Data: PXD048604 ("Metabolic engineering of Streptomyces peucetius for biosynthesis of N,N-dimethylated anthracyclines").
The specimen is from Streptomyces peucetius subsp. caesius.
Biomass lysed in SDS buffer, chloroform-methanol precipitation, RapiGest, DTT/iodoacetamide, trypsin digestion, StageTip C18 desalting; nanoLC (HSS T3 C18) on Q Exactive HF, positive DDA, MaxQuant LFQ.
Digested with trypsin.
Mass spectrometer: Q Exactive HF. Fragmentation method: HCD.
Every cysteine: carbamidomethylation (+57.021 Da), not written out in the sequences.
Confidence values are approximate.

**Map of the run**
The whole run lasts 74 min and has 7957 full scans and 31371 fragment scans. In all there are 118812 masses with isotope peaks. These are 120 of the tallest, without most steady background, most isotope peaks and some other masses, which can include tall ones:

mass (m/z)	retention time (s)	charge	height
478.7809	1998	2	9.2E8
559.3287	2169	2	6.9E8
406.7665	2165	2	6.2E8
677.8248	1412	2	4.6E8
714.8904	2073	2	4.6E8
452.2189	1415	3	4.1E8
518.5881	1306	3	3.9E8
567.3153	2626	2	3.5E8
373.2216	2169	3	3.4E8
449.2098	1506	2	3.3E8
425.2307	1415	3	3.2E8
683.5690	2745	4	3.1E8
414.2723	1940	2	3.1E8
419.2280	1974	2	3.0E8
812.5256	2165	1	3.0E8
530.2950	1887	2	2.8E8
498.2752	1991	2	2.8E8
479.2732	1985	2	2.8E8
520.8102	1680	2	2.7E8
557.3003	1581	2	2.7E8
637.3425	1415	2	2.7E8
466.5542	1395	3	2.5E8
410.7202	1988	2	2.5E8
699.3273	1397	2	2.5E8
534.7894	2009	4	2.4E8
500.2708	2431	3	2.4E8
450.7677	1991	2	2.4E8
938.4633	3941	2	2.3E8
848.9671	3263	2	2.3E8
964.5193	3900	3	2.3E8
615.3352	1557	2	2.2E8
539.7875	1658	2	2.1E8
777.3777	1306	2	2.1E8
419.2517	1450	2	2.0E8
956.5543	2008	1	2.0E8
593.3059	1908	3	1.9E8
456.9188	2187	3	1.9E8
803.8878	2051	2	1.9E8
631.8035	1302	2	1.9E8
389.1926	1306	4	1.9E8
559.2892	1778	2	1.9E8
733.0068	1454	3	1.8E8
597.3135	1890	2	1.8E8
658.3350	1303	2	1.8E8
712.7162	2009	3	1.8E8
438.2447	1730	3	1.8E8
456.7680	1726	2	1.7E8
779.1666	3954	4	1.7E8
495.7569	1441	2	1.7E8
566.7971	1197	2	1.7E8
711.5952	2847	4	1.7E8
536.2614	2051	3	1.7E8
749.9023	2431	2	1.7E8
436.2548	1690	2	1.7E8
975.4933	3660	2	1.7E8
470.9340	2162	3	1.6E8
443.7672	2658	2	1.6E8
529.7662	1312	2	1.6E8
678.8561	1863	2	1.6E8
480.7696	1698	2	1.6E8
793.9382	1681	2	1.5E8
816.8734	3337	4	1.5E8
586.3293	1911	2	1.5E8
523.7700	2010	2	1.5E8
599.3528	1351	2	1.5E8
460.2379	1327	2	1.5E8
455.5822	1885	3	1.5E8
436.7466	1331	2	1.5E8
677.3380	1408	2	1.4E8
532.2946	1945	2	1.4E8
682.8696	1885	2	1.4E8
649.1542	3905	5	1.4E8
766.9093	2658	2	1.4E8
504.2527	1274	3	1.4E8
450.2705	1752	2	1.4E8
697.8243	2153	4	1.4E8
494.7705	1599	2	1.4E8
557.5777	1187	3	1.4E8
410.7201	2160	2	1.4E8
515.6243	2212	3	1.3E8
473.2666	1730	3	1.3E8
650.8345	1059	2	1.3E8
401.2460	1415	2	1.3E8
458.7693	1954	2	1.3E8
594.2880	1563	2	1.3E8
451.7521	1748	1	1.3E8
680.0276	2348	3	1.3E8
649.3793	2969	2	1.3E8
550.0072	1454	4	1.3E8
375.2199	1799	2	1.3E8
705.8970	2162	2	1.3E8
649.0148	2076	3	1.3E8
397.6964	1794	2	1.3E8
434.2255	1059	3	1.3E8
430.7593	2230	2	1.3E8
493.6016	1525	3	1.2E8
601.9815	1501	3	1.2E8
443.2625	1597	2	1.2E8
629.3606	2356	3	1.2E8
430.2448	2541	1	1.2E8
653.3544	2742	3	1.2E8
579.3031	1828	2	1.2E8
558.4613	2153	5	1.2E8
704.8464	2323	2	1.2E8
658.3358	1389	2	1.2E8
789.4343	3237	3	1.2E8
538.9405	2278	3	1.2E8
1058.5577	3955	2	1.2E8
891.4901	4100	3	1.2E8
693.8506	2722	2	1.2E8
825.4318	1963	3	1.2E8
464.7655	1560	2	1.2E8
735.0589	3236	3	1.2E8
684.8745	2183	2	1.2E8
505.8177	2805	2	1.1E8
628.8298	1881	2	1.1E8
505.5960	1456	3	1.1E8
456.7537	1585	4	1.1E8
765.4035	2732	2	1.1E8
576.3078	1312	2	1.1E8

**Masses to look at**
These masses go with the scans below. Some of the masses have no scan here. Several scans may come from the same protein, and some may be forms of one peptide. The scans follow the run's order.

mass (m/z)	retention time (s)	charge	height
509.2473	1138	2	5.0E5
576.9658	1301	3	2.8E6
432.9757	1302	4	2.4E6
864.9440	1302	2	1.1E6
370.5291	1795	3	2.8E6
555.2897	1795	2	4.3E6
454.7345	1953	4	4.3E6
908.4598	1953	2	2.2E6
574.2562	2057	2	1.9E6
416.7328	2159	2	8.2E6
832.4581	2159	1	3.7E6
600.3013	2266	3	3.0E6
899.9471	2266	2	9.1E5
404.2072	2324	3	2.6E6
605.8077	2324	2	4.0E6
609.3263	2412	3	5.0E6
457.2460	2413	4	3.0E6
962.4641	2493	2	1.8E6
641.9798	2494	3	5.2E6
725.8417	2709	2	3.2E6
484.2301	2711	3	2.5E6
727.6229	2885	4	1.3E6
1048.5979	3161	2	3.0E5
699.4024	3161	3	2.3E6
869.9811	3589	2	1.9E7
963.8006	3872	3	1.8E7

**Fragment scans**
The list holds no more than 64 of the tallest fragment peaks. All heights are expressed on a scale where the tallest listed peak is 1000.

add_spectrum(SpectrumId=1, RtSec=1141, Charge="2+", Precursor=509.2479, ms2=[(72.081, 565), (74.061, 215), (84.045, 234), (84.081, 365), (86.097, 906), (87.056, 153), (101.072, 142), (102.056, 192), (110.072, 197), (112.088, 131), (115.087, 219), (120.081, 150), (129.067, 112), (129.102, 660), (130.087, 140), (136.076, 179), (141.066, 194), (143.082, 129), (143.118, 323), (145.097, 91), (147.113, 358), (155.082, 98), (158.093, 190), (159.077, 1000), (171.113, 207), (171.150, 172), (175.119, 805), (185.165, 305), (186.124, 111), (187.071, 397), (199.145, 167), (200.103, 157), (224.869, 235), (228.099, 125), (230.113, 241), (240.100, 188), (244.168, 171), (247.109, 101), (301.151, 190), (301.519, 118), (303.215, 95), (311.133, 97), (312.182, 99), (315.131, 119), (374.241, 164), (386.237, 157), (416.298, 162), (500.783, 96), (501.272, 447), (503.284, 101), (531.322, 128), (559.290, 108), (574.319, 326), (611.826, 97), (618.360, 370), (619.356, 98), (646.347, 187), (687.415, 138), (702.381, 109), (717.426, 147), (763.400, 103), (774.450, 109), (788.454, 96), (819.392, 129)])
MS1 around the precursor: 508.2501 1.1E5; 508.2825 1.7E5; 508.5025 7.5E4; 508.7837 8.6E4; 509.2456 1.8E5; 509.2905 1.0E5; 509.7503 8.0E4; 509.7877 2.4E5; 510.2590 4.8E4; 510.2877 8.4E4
Match: DAEQAENLK, probability 99%
Ion assignments: 147.11 (y1); 374.24 (y3); 503.28 (y4); 574.32 (y5); 702.38 (y6); 187.07 (b2); 129.10 (y1-H2O); 130.09 (y1-NH3); 159.08 (a2); 315.13 (AEN internal); 84.05 (immonium E-H2O); 84.08 (immonium K-NH3); 86.10 (immonium L/I); 87.06 (immonium N); 101.07 (immonium Q); 102.06 (immonium E)

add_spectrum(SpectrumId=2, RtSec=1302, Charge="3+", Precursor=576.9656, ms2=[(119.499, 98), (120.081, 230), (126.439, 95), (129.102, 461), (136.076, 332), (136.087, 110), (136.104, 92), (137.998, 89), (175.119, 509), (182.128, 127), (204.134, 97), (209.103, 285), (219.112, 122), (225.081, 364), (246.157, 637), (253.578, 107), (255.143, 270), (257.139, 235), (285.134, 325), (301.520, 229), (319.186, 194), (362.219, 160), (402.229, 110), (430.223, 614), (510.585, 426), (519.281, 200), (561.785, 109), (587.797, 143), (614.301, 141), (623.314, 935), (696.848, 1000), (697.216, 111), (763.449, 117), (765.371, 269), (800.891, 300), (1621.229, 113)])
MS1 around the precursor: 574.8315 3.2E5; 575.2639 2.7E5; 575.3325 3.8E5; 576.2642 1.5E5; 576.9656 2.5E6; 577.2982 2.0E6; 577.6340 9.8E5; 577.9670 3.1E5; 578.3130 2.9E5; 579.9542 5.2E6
Match: KAHFASLDAQREEAR, probability 99%
Ion assignments: 175.12 (y1); 246.16 (y2); 430.22 (y7 2+); 587.80 (y10 2+); 623.31 (y11 2+); 696.85 (y12 2+); 765.37 (y13 2+); 510.59 (y13 3+); 800.89 (y14 2+); 182.13 (b2-H2O); 319.19 (b3-H2O); 209.10 (AH internal); 219.11 (FA internal); 257.14 (HF-CO internal); 285.13 (HF internal); 120.08 (immonium F)

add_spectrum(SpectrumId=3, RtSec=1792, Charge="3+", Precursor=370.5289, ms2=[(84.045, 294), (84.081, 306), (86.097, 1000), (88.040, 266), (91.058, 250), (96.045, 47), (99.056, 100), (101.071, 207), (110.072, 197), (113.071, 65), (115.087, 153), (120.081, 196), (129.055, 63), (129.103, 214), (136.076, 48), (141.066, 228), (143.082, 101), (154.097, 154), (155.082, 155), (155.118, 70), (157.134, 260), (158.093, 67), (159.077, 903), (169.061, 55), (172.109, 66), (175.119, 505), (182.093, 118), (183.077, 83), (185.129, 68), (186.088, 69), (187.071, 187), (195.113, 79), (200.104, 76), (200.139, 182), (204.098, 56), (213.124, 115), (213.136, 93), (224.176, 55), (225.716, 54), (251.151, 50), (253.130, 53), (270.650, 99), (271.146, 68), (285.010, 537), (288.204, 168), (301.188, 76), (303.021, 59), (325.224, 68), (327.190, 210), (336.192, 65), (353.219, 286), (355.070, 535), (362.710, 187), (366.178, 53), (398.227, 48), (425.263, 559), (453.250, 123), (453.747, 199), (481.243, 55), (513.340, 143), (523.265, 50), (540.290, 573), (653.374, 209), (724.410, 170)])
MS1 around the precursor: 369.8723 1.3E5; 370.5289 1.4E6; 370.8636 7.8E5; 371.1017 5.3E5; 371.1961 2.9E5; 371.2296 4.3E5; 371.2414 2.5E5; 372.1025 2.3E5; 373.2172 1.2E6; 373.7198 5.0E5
Match: DAQAAIDHLR, probability 99%
Ion assignments: 175.12 (y1); 288.20 (y2); 425.26 (y3); 213.14 (y3 2+); 540.29 (y4); 270.65 (y4 2+); 653.37 (y5); 327.19 (y5 2+); 724.41 (y6); 362.71 (y6 2+); 398.23 (y7 2+); 187.07 (b2); 158.09 (y1-NH3); 523.27 (y4-NH3); 453.25 (y8-H2O 2+); 453.75 (y8-NH3 2+); 169.06 (b2-H2O); 88.04 (a1); 159.08 (a2); 115.09 (AA-CO internal); 143.08 (AA internal); 157.13 (AI-CO internal); 172.11 (AQ-CO internal); 185.13 (AI internal); 200.10 (AQ internal); 251.15 (HL internal); 366.18 (IDH internal); 84.05 (immonium Q-NH3); 86.10 (immonium L/I); 101.07 (immonium Q); 110.07 (immonium H)

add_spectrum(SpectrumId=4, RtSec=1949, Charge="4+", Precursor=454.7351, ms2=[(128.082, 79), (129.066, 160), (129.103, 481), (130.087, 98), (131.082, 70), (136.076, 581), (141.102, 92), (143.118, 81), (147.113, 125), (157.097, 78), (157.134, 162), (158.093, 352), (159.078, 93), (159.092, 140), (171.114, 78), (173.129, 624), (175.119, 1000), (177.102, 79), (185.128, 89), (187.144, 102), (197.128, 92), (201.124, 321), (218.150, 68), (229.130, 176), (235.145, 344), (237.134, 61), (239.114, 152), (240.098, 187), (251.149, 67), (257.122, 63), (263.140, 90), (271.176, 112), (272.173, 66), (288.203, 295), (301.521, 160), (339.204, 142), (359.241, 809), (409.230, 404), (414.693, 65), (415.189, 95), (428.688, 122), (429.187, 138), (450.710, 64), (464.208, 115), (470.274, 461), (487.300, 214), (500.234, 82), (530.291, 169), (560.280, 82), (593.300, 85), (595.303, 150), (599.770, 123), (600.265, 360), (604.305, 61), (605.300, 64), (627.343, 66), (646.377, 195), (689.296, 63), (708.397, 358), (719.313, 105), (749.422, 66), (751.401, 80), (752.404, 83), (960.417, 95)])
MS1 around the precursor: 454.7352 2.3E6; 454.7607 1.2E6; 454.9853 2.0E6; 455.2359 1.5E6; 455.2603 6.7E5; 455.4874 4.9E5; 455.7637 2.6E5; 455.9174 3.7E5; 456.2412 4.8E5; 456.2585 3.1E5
Match: QQVDEHHAVGDLQALR, probability 90%
Ion assignments: 175.12 (y1); 288.20 (y2); 359.24 (y3); 487.30 (y4); 257.12 (b2); 600.27 (b5); 158.09 (y1-NH3); 271.18 (y2-NH3); 470.27 (y4-NH3); 239.11 (b2-H2O); 240.10 (b2-NH3); 719.31 (b6-H2O); 428.69 (b7-H2O 2+); 464.21 (b8-H2O 2+); 599.77 (b11-H2O 2+); 229.13 (a2); 129.10 (VG-CO internal); 143.12 (AV-CO internal); 157.10 (VG internal); 157.13 (AL-CO internal); 171.11 (AV internal); 185.13 (AL internal)

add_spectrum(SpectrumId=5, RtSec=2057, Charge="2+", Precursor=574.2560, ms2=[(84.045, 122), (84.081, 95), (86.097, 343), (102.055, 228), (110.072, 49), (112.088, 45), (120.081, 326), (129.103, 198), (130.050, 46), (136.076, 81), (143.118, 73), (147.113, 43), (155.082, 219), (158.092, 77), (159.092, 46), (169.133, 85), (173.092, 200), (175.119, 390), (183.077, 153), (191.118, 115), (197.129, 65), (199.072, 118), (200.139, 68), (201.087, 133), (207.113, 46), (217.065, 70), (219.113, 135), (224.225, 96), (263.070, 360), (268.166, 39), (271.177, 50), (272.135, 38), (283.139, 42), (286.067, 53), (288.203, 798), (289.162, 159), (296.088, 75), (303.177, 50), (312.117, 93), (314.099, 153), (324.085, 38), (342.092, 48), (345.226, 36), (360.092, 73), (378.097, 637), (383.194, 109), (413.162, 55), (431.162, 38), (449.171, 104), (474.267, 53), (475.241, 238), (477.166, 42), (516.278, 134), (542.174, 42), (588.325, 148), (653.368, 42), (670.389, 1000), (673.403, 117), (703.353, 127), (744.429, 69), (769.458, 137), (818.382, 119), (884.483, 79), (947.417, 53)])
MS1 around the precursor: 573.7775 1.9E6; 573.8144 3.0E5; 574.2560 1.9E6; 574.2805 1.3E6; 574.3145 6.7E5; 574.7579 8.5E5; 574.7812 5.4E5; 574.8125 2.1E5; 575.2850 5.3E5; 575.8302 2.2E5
Match: EAEDDLWNR, probability 99%
Ion assignments: 175.12 (y1); 289.16 (y2); 475.24 (y3); 588.33 (y4); 703.35 (y5); 818.38 (y6); 947.42 (y7); 201.09 (b2); 158.09 (y1-NH3); 272.14 (y2-NH3); 183.08 (b2-H2O); 312.12 (b3-H2O); 542.17 (b5-H2O); 102.06 (a1); 173.09 (a2); 84.05 (immonium E-H2O); 86.10 (immonium L/I); 112.09 (immonium R-NH3); 159.09 (immonium W)
Apparently also in the isolation window: M[+15.9949]DDVPVADIR, 2+, precursor 573.78. Ions: 263.07 (b2); 288.20 (y2); 378.10 (b3); 474.27 (y4); 477.17 (b4); 670.39 (y6); 769.46 (y7); 884.48 (y8)

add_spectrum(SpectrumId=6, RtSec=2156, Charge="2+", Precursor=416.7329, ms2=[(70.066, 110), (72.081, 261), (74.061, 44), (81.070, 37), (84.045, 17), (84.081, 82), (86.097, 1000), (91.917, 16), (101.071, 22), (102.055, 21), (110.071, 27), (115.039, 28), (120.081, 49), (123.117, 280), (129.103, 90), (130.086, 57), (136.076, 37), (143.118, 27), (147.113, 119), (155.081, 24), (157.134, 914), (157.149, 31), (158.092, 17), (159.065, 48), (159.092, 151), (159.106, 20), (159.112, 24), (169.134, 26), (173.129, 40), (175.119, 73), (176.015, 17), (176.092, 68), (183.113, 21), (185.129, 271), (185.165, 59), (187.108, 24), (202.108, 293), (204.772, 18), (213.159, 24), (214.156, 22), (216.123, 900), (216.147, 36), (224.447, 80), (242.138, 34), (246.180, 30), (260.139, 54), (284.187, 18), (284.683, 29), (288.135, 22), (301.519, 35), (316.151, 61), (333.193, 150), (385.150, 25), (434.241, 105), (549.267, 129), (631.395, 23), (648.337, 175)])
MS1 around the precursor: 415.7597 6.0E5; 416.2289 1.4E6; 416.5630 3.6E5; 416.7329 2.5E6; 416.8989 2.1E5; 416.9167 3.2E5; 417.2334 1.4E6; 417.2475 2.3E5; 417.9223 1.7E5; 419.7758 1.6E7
Match: ALVDTWK, probability 99%
Ion assignments: 147.11 (y1); 333.19 (y2); 434.24 (y3); 549.27 (y4); 648.34 (y5); 185.13 (b2); 129.10 (y1-H2O); 130.09 (y1-NH3); 157.13 (a2); 185.17 (LV-CO internal); 213.16 (LV internal); 260.14 (TW-CO internal); 288.14 (TW internal); 316.15 (VDT internal); 72.08 (immonium V); 74.06 (immonium T); 84.08 (immonium K-NH3); 86.10 (immonium L/I); 159.09 (immonium W)

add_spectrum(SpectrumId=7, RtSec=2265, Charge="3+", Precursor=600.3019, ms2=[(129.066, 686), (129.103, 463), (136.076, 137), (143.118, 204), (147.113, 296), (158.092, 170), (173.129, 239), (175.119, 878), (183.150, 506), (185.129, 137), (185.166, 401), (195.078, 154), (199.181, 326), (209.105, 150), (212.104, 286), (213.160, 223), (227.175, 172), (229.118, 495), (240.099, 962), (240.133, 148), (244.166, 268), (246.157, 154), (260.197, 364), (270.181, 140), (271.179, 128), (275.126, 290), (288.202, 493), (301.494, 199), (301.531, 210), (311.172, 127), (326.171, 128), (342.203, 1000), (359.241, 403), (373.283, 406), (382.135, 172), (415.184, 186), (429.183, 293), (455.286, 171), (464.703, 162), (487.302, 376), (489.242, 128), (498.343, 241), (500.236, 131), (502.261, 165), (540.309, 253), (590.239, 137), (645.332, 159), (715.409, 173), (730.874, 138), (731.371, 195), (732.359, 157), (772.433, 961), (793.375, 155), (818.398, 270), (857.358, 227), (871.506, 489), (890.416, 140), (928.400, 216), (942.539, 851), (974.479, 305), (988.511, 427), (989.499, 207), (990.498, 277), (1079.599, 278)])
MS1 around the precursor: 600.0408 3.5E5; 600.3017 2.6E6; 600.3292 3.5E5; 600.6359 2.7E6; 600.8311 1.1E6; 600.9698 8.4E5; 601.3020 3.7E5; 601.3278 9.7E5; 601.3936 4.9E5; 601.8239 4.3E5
Relative to scan 4, the neutral mass is about 17.03 Da lighter. Shared peaks include that scan's y1, y2, y3 and y4. Moved by the same mass: that scan's b2 to 240.10.
Match: [-17.0265]-QQVDEHHAVGDLQALR, probability 99%
Ion assignments: 175.12 (y1); 288.20 (y2); 359.24 (y3); 487.30 (y4); 715.41 (y6); 772.43 (y7); 871.51 (y8); 942.54 (y9); 1079.60 (y10); 540.31 (y10 2+); 730.87 (y13 2+); 240.10 (b2); 857.36 (b7); 429.18 (b7 2+); 928.40 (b8); 464.70 (b8 2+); 158.09 (y1-NH3); 271.18 (y2-NH3); 212.10 (a2); 311.17 (a3); 185.13 (AL internal); 209.11 (HA internal); 229.12 (DL internal); 275.13 (HH internal); 382.14 (DEH internal); 731.37 (y13 2+ M+1)

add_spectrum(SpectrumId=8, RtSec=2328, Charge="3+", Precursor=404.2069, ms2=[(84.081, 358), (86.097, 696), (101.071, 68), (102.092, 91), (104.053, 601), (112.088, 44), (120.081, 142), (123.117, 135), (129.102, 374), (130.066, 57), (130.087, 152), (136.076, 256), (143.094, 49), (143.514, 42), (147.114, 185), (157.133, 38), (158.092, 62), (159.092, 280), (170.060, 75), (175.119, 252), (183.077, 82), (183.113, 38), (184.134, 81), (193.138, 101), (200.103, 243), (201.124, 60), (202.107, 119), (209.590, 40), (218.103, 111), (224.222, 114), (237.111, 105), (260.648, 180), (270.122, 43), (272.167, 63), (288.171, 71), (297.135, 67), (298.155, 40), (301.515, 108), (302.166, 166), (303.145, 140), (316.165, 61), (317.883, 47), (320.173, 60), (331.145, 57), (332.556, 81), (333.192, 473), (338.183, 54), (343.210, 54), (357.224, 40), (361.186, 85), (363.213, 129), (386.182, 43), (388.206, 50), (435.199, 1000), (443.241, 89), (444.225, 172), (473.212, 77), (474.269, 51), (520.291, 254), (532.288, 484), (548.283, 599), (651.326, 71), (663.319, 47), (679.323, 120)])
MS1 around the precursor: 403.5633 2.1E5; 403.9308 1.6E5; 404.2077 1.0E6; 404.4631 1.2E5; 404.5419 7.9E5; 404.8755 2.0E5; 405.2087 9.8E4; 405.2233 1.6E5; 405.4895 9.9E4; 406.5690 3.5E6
Match: YRDLMAQWK, probability 99%
Ion assignments: 147.11 (y1); 333.19 (y2); 532.29 (y4); 320.17 (b2); 435.20 (b3); 218.10 (b3 2+); 548.28 (b4); 679.32 (b5); 129.10 (y1-H2O); 130.09 (y1-NH3); 316.17 (y2-NH3); 443.24 (y3-H2O); 444.23 (y3-NH3); 303.15 (b2-NH3); 209.59 (b3-NH3 2+); 520.29 (a4); 651.33 (a5); 200.10 (AQ internal); 331.15 (MAQ internal); 386.18 (AQW internal); 84.08 (immonium K-NH3); 86.10 (immonium L/I); 101.07 (immonium Q); 104.05 (immonium M); 112.09 (immonium R-NH3); 136.08 (immonium Y); 159.09 (immonium W)

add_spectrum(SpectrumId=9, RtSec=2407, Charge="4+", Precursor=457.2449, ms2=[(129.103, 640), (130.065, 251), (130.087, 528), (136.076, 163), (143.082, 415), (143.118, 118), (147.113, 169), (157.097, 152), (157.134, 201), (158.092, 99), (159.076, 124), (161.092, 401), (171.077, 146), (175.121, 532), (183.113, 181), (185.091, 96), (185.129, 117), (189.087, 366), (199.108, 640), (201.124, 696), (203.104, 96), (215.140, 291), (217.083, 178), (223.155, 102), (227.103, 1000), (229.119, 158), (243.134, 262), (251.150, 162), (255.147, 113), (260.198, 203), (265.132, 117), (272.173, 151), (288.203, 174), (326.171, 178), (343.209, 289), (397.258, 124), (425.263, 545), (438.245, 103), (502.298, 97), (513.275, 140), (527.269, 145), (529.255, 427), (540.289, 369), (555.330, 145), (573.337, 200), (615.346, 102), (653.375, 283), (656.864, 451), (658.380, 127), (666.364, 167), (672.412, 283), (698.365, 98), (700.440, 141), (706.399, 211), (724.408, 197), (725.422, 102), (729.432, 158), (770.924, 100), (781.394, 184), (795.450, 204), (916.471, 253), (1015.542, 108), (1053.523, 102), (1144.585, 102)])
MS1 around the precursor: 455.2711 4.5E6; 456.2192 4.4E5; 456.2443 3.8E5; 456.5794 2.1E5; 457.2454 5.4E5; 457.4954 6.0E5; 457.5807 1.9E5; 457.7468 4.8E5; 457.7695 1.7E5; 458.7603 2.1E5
Against scan 3, this peptide measures about 716.39 Da heavier. Recurring here: that scan's y1, y2, y3, y4, y5 and y6.
Match: TTDLSAKDAQAAIDHLR, probability 90%
Ion assignments: 175.12 (y1); 288.20 (y2); 425.26 (y3); 540.29 (y4); 653.38 (y5); 724.41 (y6); 795.45 (y7); 698.37 (y13 2+); 203.10 (b2); 158.09 (y1-NH3); 706.40 (y6-H2O); 185.09 (b2-H2O)

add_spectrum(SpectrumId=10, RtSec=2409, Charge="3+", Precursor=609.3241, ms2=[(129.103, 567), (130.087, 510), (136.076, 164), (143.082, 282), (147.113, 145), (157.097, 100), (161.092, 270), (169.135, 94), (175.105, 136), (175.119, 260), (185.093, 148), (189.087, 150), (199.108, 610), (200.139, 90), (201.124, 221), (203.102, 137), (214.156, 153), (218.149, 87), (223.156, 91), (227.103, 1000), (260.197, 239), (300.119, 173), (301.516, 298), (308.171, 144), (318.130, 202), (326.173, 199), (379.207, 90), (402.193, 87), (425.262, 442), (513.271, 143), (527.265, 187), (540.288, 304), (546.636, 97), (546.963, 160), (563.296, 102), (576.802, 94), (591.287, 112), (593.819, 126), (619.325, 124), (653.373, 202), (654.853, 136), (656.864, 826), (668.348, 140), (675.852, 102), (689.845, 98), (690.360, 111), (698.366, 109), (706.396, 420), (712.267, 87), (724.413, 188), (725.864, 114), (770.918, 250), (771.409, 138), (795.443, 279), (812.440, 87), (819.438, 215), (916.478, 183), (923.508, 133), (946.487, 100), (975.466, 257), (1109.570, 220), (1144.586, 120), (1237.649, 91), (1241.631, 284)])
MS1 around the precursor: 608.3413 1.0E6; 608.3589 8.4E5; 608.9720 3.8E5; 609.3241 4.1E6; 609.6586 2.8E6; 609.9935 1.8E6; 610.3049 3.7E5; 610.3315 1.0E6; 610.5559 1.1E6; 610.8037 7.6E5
The same neutral mass as scan 9, at another charge and at about the same time. Shared peaks include that scan's b2, y1, y3, y4, y5, y6, y7 and y13 2+.
Match: TTDLSAKDAQAAIDHLR, probability 90%
Ion assignments: 175.12 (y1); 425.26 (y3); 540.29 (y4); 653.37 (y5); 724.41 (y6); 795.44 (y7); 923.51 (y8); 1109.57 (y10); 1237.65 (y11); 654.85 (y12 2+); 698.37 (y13 2+); 203.10 (b2); 318.13 (b3); 706.40 (y6-H2O); 185.09 (b2-H2O); 300.12 (b3-H2O); 175.11 (a2)

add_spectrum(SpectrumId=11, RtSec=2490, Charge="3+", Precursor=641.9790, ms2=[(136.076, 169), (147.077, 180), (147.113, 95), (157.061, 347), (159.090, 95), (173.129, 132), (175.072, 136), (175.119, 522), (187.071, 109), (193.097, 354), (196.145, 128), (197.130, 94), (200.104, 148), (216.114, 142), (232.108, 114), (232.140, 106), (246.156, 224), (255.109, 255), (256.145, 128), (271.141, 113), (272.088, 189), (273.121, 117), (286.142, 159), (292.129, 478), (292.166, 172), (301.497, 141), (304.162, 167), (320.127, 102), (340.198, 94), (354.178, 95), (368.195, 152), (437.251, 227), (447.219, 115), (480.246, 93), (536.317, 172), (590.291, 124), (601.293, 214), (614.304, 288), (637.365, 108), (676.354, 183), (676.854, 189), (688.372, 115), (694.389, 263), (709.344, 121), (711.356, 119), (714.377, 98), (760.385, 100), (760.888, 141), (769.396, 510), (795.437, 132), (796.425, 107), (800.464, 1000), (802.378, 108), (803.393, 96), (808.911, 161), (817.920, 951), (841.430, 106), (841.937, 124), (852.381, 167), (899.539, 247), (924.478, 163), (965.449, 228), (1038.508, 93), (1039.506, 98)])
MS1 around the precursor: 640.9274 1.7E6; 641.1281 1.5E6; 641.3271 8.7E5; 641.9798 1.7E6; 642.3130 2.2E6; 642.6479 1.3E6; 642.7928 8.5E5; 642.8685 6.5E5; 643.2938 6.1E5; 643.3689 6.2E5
Match: SSDPWGRVDETGTVYVR, probability 99%
Ion assignments: 175.12 (y1); 437.25 (y3); 536.32 (y4); 637.37 (y5); 694.39 (y6); 795.44 (y7); 924.48 (y8); 1039.51 (y9); 676.35 (y12 2+); 769.40 (y13 2+); 817.92 (y14 2+); 175.07 (b2); 760.39 (y13-H2O 2+); 808.91 (y14-H2O 2+); 157.06 (b2-H2O); 272.09 (b3-H2O); 147.08 (a2); 711.36 (PWGRVD internal); 136.08 (immonium Y); 159.09 (immonium W); 676.85 (y12 2+ M+1); 760.89 (y13-H2O 2+ M+1)

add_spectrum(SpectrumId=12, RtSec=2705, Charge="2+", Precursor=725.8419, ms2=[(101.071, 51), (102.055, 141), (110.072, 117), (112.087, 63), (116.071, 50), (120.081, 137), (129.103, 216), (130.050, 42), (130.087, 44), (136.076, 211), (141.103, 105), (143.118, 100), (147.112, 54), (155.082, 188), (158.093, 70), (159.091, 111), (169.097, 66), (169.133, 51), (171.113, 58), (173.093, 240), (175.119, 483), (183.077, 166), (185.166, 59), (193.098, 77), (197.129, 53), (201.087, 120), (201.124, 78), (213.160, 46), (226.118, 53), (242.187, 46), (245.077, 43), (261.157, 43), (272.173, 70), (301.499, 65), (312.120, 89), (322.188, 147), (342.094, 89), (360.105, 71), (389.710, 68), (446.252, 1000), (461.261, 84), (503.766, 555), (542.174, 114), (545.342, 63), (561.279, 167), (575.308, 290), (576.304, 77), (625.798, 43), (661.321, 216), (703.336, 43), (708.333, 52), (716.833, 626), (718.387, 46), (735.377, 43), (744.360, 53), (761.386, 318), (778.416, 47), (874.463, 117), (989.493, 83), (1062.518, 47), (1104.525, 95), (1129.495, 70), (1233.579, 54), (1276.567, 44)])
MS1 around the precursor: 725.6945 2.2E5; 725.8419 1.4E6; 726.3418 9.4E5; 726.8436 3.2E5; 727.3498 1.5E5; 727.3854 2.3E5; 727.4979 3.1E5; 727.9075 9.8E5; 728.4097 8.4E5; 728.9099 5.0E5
Relative to scan 5, the neutral mass is about 303.17 Da heavier. The peaks in common include scan 5's b2 and y1. Moved by the same mass: scan 5's y3 to 778.42 (y5 here).
Match: EAEDDLWNRFR, probability 99%
Ion assignments: 175.12 (y1); 322.19 (y2); 778.42 (y5); 389.71 (y5 2+); 446.25 (y6 2+); 503.77 (y7 2+); 561.28 (y8 2+); 625.80 (y9 2+); 661.32 (y10 2+); 201.09 (b2); 1129.50 (b9); 1276.57 (b10); 158.09 (y1-NH3); 461.26 (y3-NH3); 575.31 (y4-NH3); 761.39 (y5-NH3); 874.46 (y6-NH3); 989.49 (y7-NH3); 1104.53 (y8-NH3); 1233.58 (y9-NH3); 183.08 (b2-H2O); 312.12 (b3-H2O); 542.17 (b5-H2O); 102.06 (a1); 173.09 (a2); 716.83 (p-H2O 2+); 245.08 (ED internal); 342.09 (EDD-H2O internal); 360.11 (EDD internal); 112.09 (immonium R-NH3); 120.08 (immonium F); 159.09 (immonium W)

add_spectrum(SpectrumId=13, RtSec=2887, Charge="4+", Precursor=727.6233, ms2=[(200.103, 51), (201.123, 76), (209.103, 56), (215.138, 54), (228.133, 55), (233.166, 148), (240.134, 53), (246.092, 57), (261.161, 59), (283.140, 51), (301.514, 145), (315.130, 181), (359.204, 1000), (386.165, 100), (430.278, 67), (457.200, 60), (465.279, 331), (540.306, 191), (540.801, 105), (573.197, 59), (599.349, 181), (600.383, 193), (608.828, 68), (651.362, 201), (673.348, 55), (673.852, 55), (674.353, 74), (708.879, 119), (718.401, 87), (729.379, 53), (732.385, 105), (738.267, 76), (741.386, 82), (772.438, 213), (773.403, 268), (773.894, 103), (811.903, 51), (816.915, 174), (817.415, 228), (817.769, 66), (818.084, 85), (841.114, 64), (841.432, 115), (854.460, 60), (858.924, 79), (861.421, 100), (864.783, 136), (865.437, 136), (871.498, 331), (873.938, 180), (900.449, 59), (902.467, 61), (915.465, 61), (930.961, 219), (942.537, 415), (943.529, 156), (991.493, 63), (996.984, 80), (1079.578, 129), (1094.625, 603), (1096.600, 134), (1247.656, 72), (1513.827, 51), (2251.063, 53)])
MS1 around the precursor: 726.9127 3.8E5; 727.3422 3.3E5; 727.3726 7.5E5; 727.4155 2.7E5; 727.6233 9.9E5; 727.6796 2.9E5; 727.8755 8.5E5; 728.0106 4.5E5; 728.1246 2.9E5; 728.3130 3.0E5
Match: DAQAAIDHLRQQVDEHHAVGDLQALR as its M+1 isotope, probability 90%
Ion assignments: 600.38 (y5); 772.44 (y7); 871.50 (y8); 942.54 (y9); 1079.58 (y10); 540.31 (y10 2+); 608.83 (y11 2+); 673.35 (y12 2+); 741.39 (y19 3+); 817.42 (y21 3+); 841.11 (y22 3+); 864.78 (y23 3+); 315.13 (b3); 386.17 (b4); 457.20 (b5); 674.35 (b12 2+); 854.46 (y8-NH3); 228.13 (AVG internal); 673.85 (y12 2+ M+1)

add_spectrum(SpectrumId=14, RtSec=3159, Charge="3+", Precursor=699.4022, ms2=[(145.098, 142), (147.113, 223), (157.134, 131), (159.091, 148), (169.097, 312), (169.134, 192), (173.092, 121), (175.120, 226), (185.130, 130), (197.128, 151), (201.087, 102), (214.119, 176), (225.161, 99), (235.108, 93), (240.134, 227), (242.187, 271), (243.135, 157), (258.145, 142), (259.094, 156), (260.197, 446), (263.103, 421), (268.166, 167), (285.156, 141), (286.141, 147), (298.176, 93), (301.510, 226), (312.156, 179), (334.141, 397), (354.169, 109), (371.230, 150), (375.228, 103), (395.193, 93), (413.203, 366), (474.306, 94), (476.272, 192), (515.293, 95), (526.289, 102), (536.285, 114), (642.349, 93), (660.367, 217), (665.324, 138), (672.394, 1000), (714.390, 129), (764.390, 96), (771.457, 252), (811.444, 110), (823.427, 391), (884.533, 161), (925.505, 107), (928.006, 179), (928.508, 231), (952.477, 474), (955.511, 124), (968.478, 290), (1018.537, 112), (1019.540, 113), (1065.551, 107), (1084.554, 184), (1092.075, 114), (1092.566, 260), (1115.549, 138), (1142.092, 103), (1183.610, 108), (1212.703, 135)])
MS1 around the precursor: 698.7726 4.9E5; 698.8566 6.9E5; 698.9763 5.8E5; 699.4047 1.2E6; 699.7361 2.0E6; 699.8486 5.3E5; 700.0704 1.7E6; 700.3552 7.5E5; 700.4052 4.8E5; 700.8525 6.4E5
Match: LKEELAAEAEKLVPVTDLK, probability 99%
Ion assignments: 147.11 (y1); 260.20 (y2); 375.23 (y3); 476.27 (y4); 672.39 (y6); 771.46 (y7); 928.01 (y17 2+); 242.19 (b2); 371.23 (b3); 955.51 (b9); 1084.55 (b10); 225.16 (b2-NH3); 298.18 (b5-H2O 2+); 413.20 (PVTD internal); 526.29 (PVTDL internal); 928.51 (y17 2+ M+1)
Apparently also in the isolation window: VNAFGFVETPYR, 2+, precursor 700.35. Ions: 175.12 (y1); 214.12 (b2); 285.16 (b3); 536.29 (y4); 665.32 (y5); 764.39 (y6); 1115.55 (y9)

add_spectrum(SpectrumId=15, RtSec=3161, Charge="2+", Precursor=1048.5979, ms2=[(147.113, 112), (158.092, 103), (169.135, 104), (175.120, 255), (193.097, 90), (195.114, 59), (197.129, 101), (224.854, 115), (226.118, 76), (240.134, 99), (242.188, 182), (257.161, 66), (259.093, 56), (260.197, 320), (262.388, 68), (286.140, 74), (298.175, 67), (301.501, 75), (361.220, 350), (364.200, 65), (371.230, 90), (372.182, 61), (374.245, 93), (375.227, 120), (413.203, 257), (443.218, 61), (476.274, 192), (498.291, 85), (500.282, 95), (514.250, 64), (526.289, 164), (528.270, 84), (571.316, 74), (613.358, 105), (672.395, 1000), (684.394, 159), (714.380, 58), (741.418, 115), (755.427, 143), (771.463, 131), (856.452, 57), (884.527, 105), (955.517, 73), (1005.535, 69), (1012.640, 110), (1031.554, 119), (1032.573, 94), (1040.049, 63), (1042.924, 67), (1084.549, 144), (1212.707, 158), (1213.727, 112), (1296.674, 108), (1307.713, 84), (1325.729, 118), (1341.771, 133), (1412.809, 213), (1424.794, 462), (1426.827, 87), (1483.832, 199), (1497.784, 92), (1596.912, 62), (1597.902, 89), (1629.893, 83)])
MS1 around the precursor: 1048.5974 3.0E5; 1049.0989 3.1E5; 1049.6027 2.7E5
Same neutral mass as scan 14, in a different charge state and at about the same time. Recurring here: scan 14's b9, b10, y1, y2, y3, y4, y6 and y7.
Match: LKEELAAEAEKLVPVTDLK, probability 99%
Ion assignments: 147.11 (y1); 260.20 (y2); 375.23 (y3); 476.27 (y4); 672.40 (y6); 771.46 (y7); 1012.64 (y9); 1212.71 (y11); 1341.77 (y12); 1412.81 (y13); 1483.83 (y14); 1596.91 (y15); 242.19 (b2); 371.23 (b3); 613.36 (b5); 684.39 (b6); 755.43 (b7); 955.52 (b9); 1084.55 (b10); 1325.73 (b12); 1424.79 (b13); 1307.71 (b12-H2O); 169.14 (VP-CO internal); 197.13 (VP internal); 259.09 (EE internal); 298.18 (PVT internal); 413.20 (PVTD internal); 443.22 (EELA internal); 526.29 (PVTDL internal); 1597.90 (y15 M+1)

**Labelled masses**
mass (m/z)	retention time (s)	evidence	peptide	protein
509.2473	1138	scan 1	DAEQAENLK	DUF349 domain-containing protein (A0ABY6I2P8)
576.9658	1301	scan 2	KAHFASLDAQREEAR	DUF349 domain-containing protein (A0ABY6I2P8)
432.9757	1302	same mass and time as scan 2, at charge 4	KAHFASLDAQREEAR	DUF349 domain-containing protein (A0ABY6I2P8)
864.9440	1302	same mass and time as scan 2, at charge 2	KAHFASLDAQREEAR	DUF349 domain-containing protein (A0ABY6I2P8)
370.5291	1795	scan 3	DAQAAIDHLR	DUF349 domain-containing protein (A0ABY6I2P8)
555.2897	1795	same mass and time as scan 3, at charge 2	DAQAAIDHLR	DUF349 domain-containing protein (A0ABY6I2P8)
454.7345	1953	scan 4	QQVDEHHAVGDLQALR	DUF349 domain-containing protein (A0ABY6I2P8)
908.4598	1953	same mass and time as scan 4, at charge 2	QQVDEHHAVGDLQALR	DUF349 domain-containing protein (A0ABY6I2P8)
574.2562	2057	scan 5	EAEDDLWNR	DUF349 domain-containing protein (A0ABY6I2P8)
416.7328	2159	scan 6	ALVDTWK	DUF349 domain-containing protein (A0ABY6I2P8)
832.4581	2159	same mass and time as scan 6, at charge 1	ALVDTWK	DUF349 domain-containing protein (A0ABY6I2P8)
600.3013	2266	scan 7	[-17.0265]-QQVDEHHAVGDLQALR	DUF349 domain-containing protein (A0ABY6I2P8)
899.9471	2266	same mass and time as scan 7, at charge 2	[-17.0265]-QQVDEHHAVGDLQALR	DUF349 domain-containing protein (A0ABY6I2P8)
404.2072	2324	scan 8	YRDLMAQWK	DUF349 domain-containing protein (A0ABY6I2P8)
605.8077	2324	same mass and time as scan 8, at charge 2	YRDLMAQWK	DUF349 domain-containing protein (A0ABY6I2P8)
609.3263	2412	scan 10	TTDLSAKDAQAAIDHLR	DUF349 domain-containing protein (A0ABY6I2P8)
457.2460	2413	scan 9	TTDLSAKDAQAAIDHLR	DUF349 domain-containing protein (A0ABY6I2P8)
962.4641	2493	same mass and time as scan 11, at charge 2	SSDPWGRVDETGTVYVR	DUF349 domain-containing protein (A0ABY6I2P8)
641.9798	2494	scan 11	SSDPWGRVDETGTVYVR	DUF349 domain-containing protein (A0ABY6I2P8)
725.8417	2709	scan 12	EAEDDLWNRFR	DUF349 domain-containing protein (A0ABY6I2P8)
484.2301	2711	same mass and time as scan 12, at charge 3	EAEDDLWNRFR	DUF349 domain-containing protein (A0ABY6I2P8)
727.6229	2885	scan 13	DAQAAIDHLRQQVDEHHAVGDLQALR as its M+1 isotope	DUF349 domain-containing protein (A0ABY6I2P8)
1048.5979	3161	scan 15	LKEELAAEAEKLVPVTDLK	DUF349 domain-containing protein (A0ABY6I2P8)
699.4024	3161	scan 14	LKEELAAEAEKLVPVTDLK	DUF349 domain-containing protein (A0ABY6I2P8)
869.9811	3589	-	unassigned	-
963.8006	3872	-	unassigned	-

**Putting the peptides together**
- Scans 1, 2, 3, 4, 5, 6, 7, 8, 9, 10, 11, 12, 13, 14 and 15: 12 peptides of DUF349 domain-containing protein (OGH68_06205, A0ABY6I2P8). These scans cover residues 2-18, 61-93, 150-156, 185-199, 225-233, 241-251 and 269-296 of its 409 residues.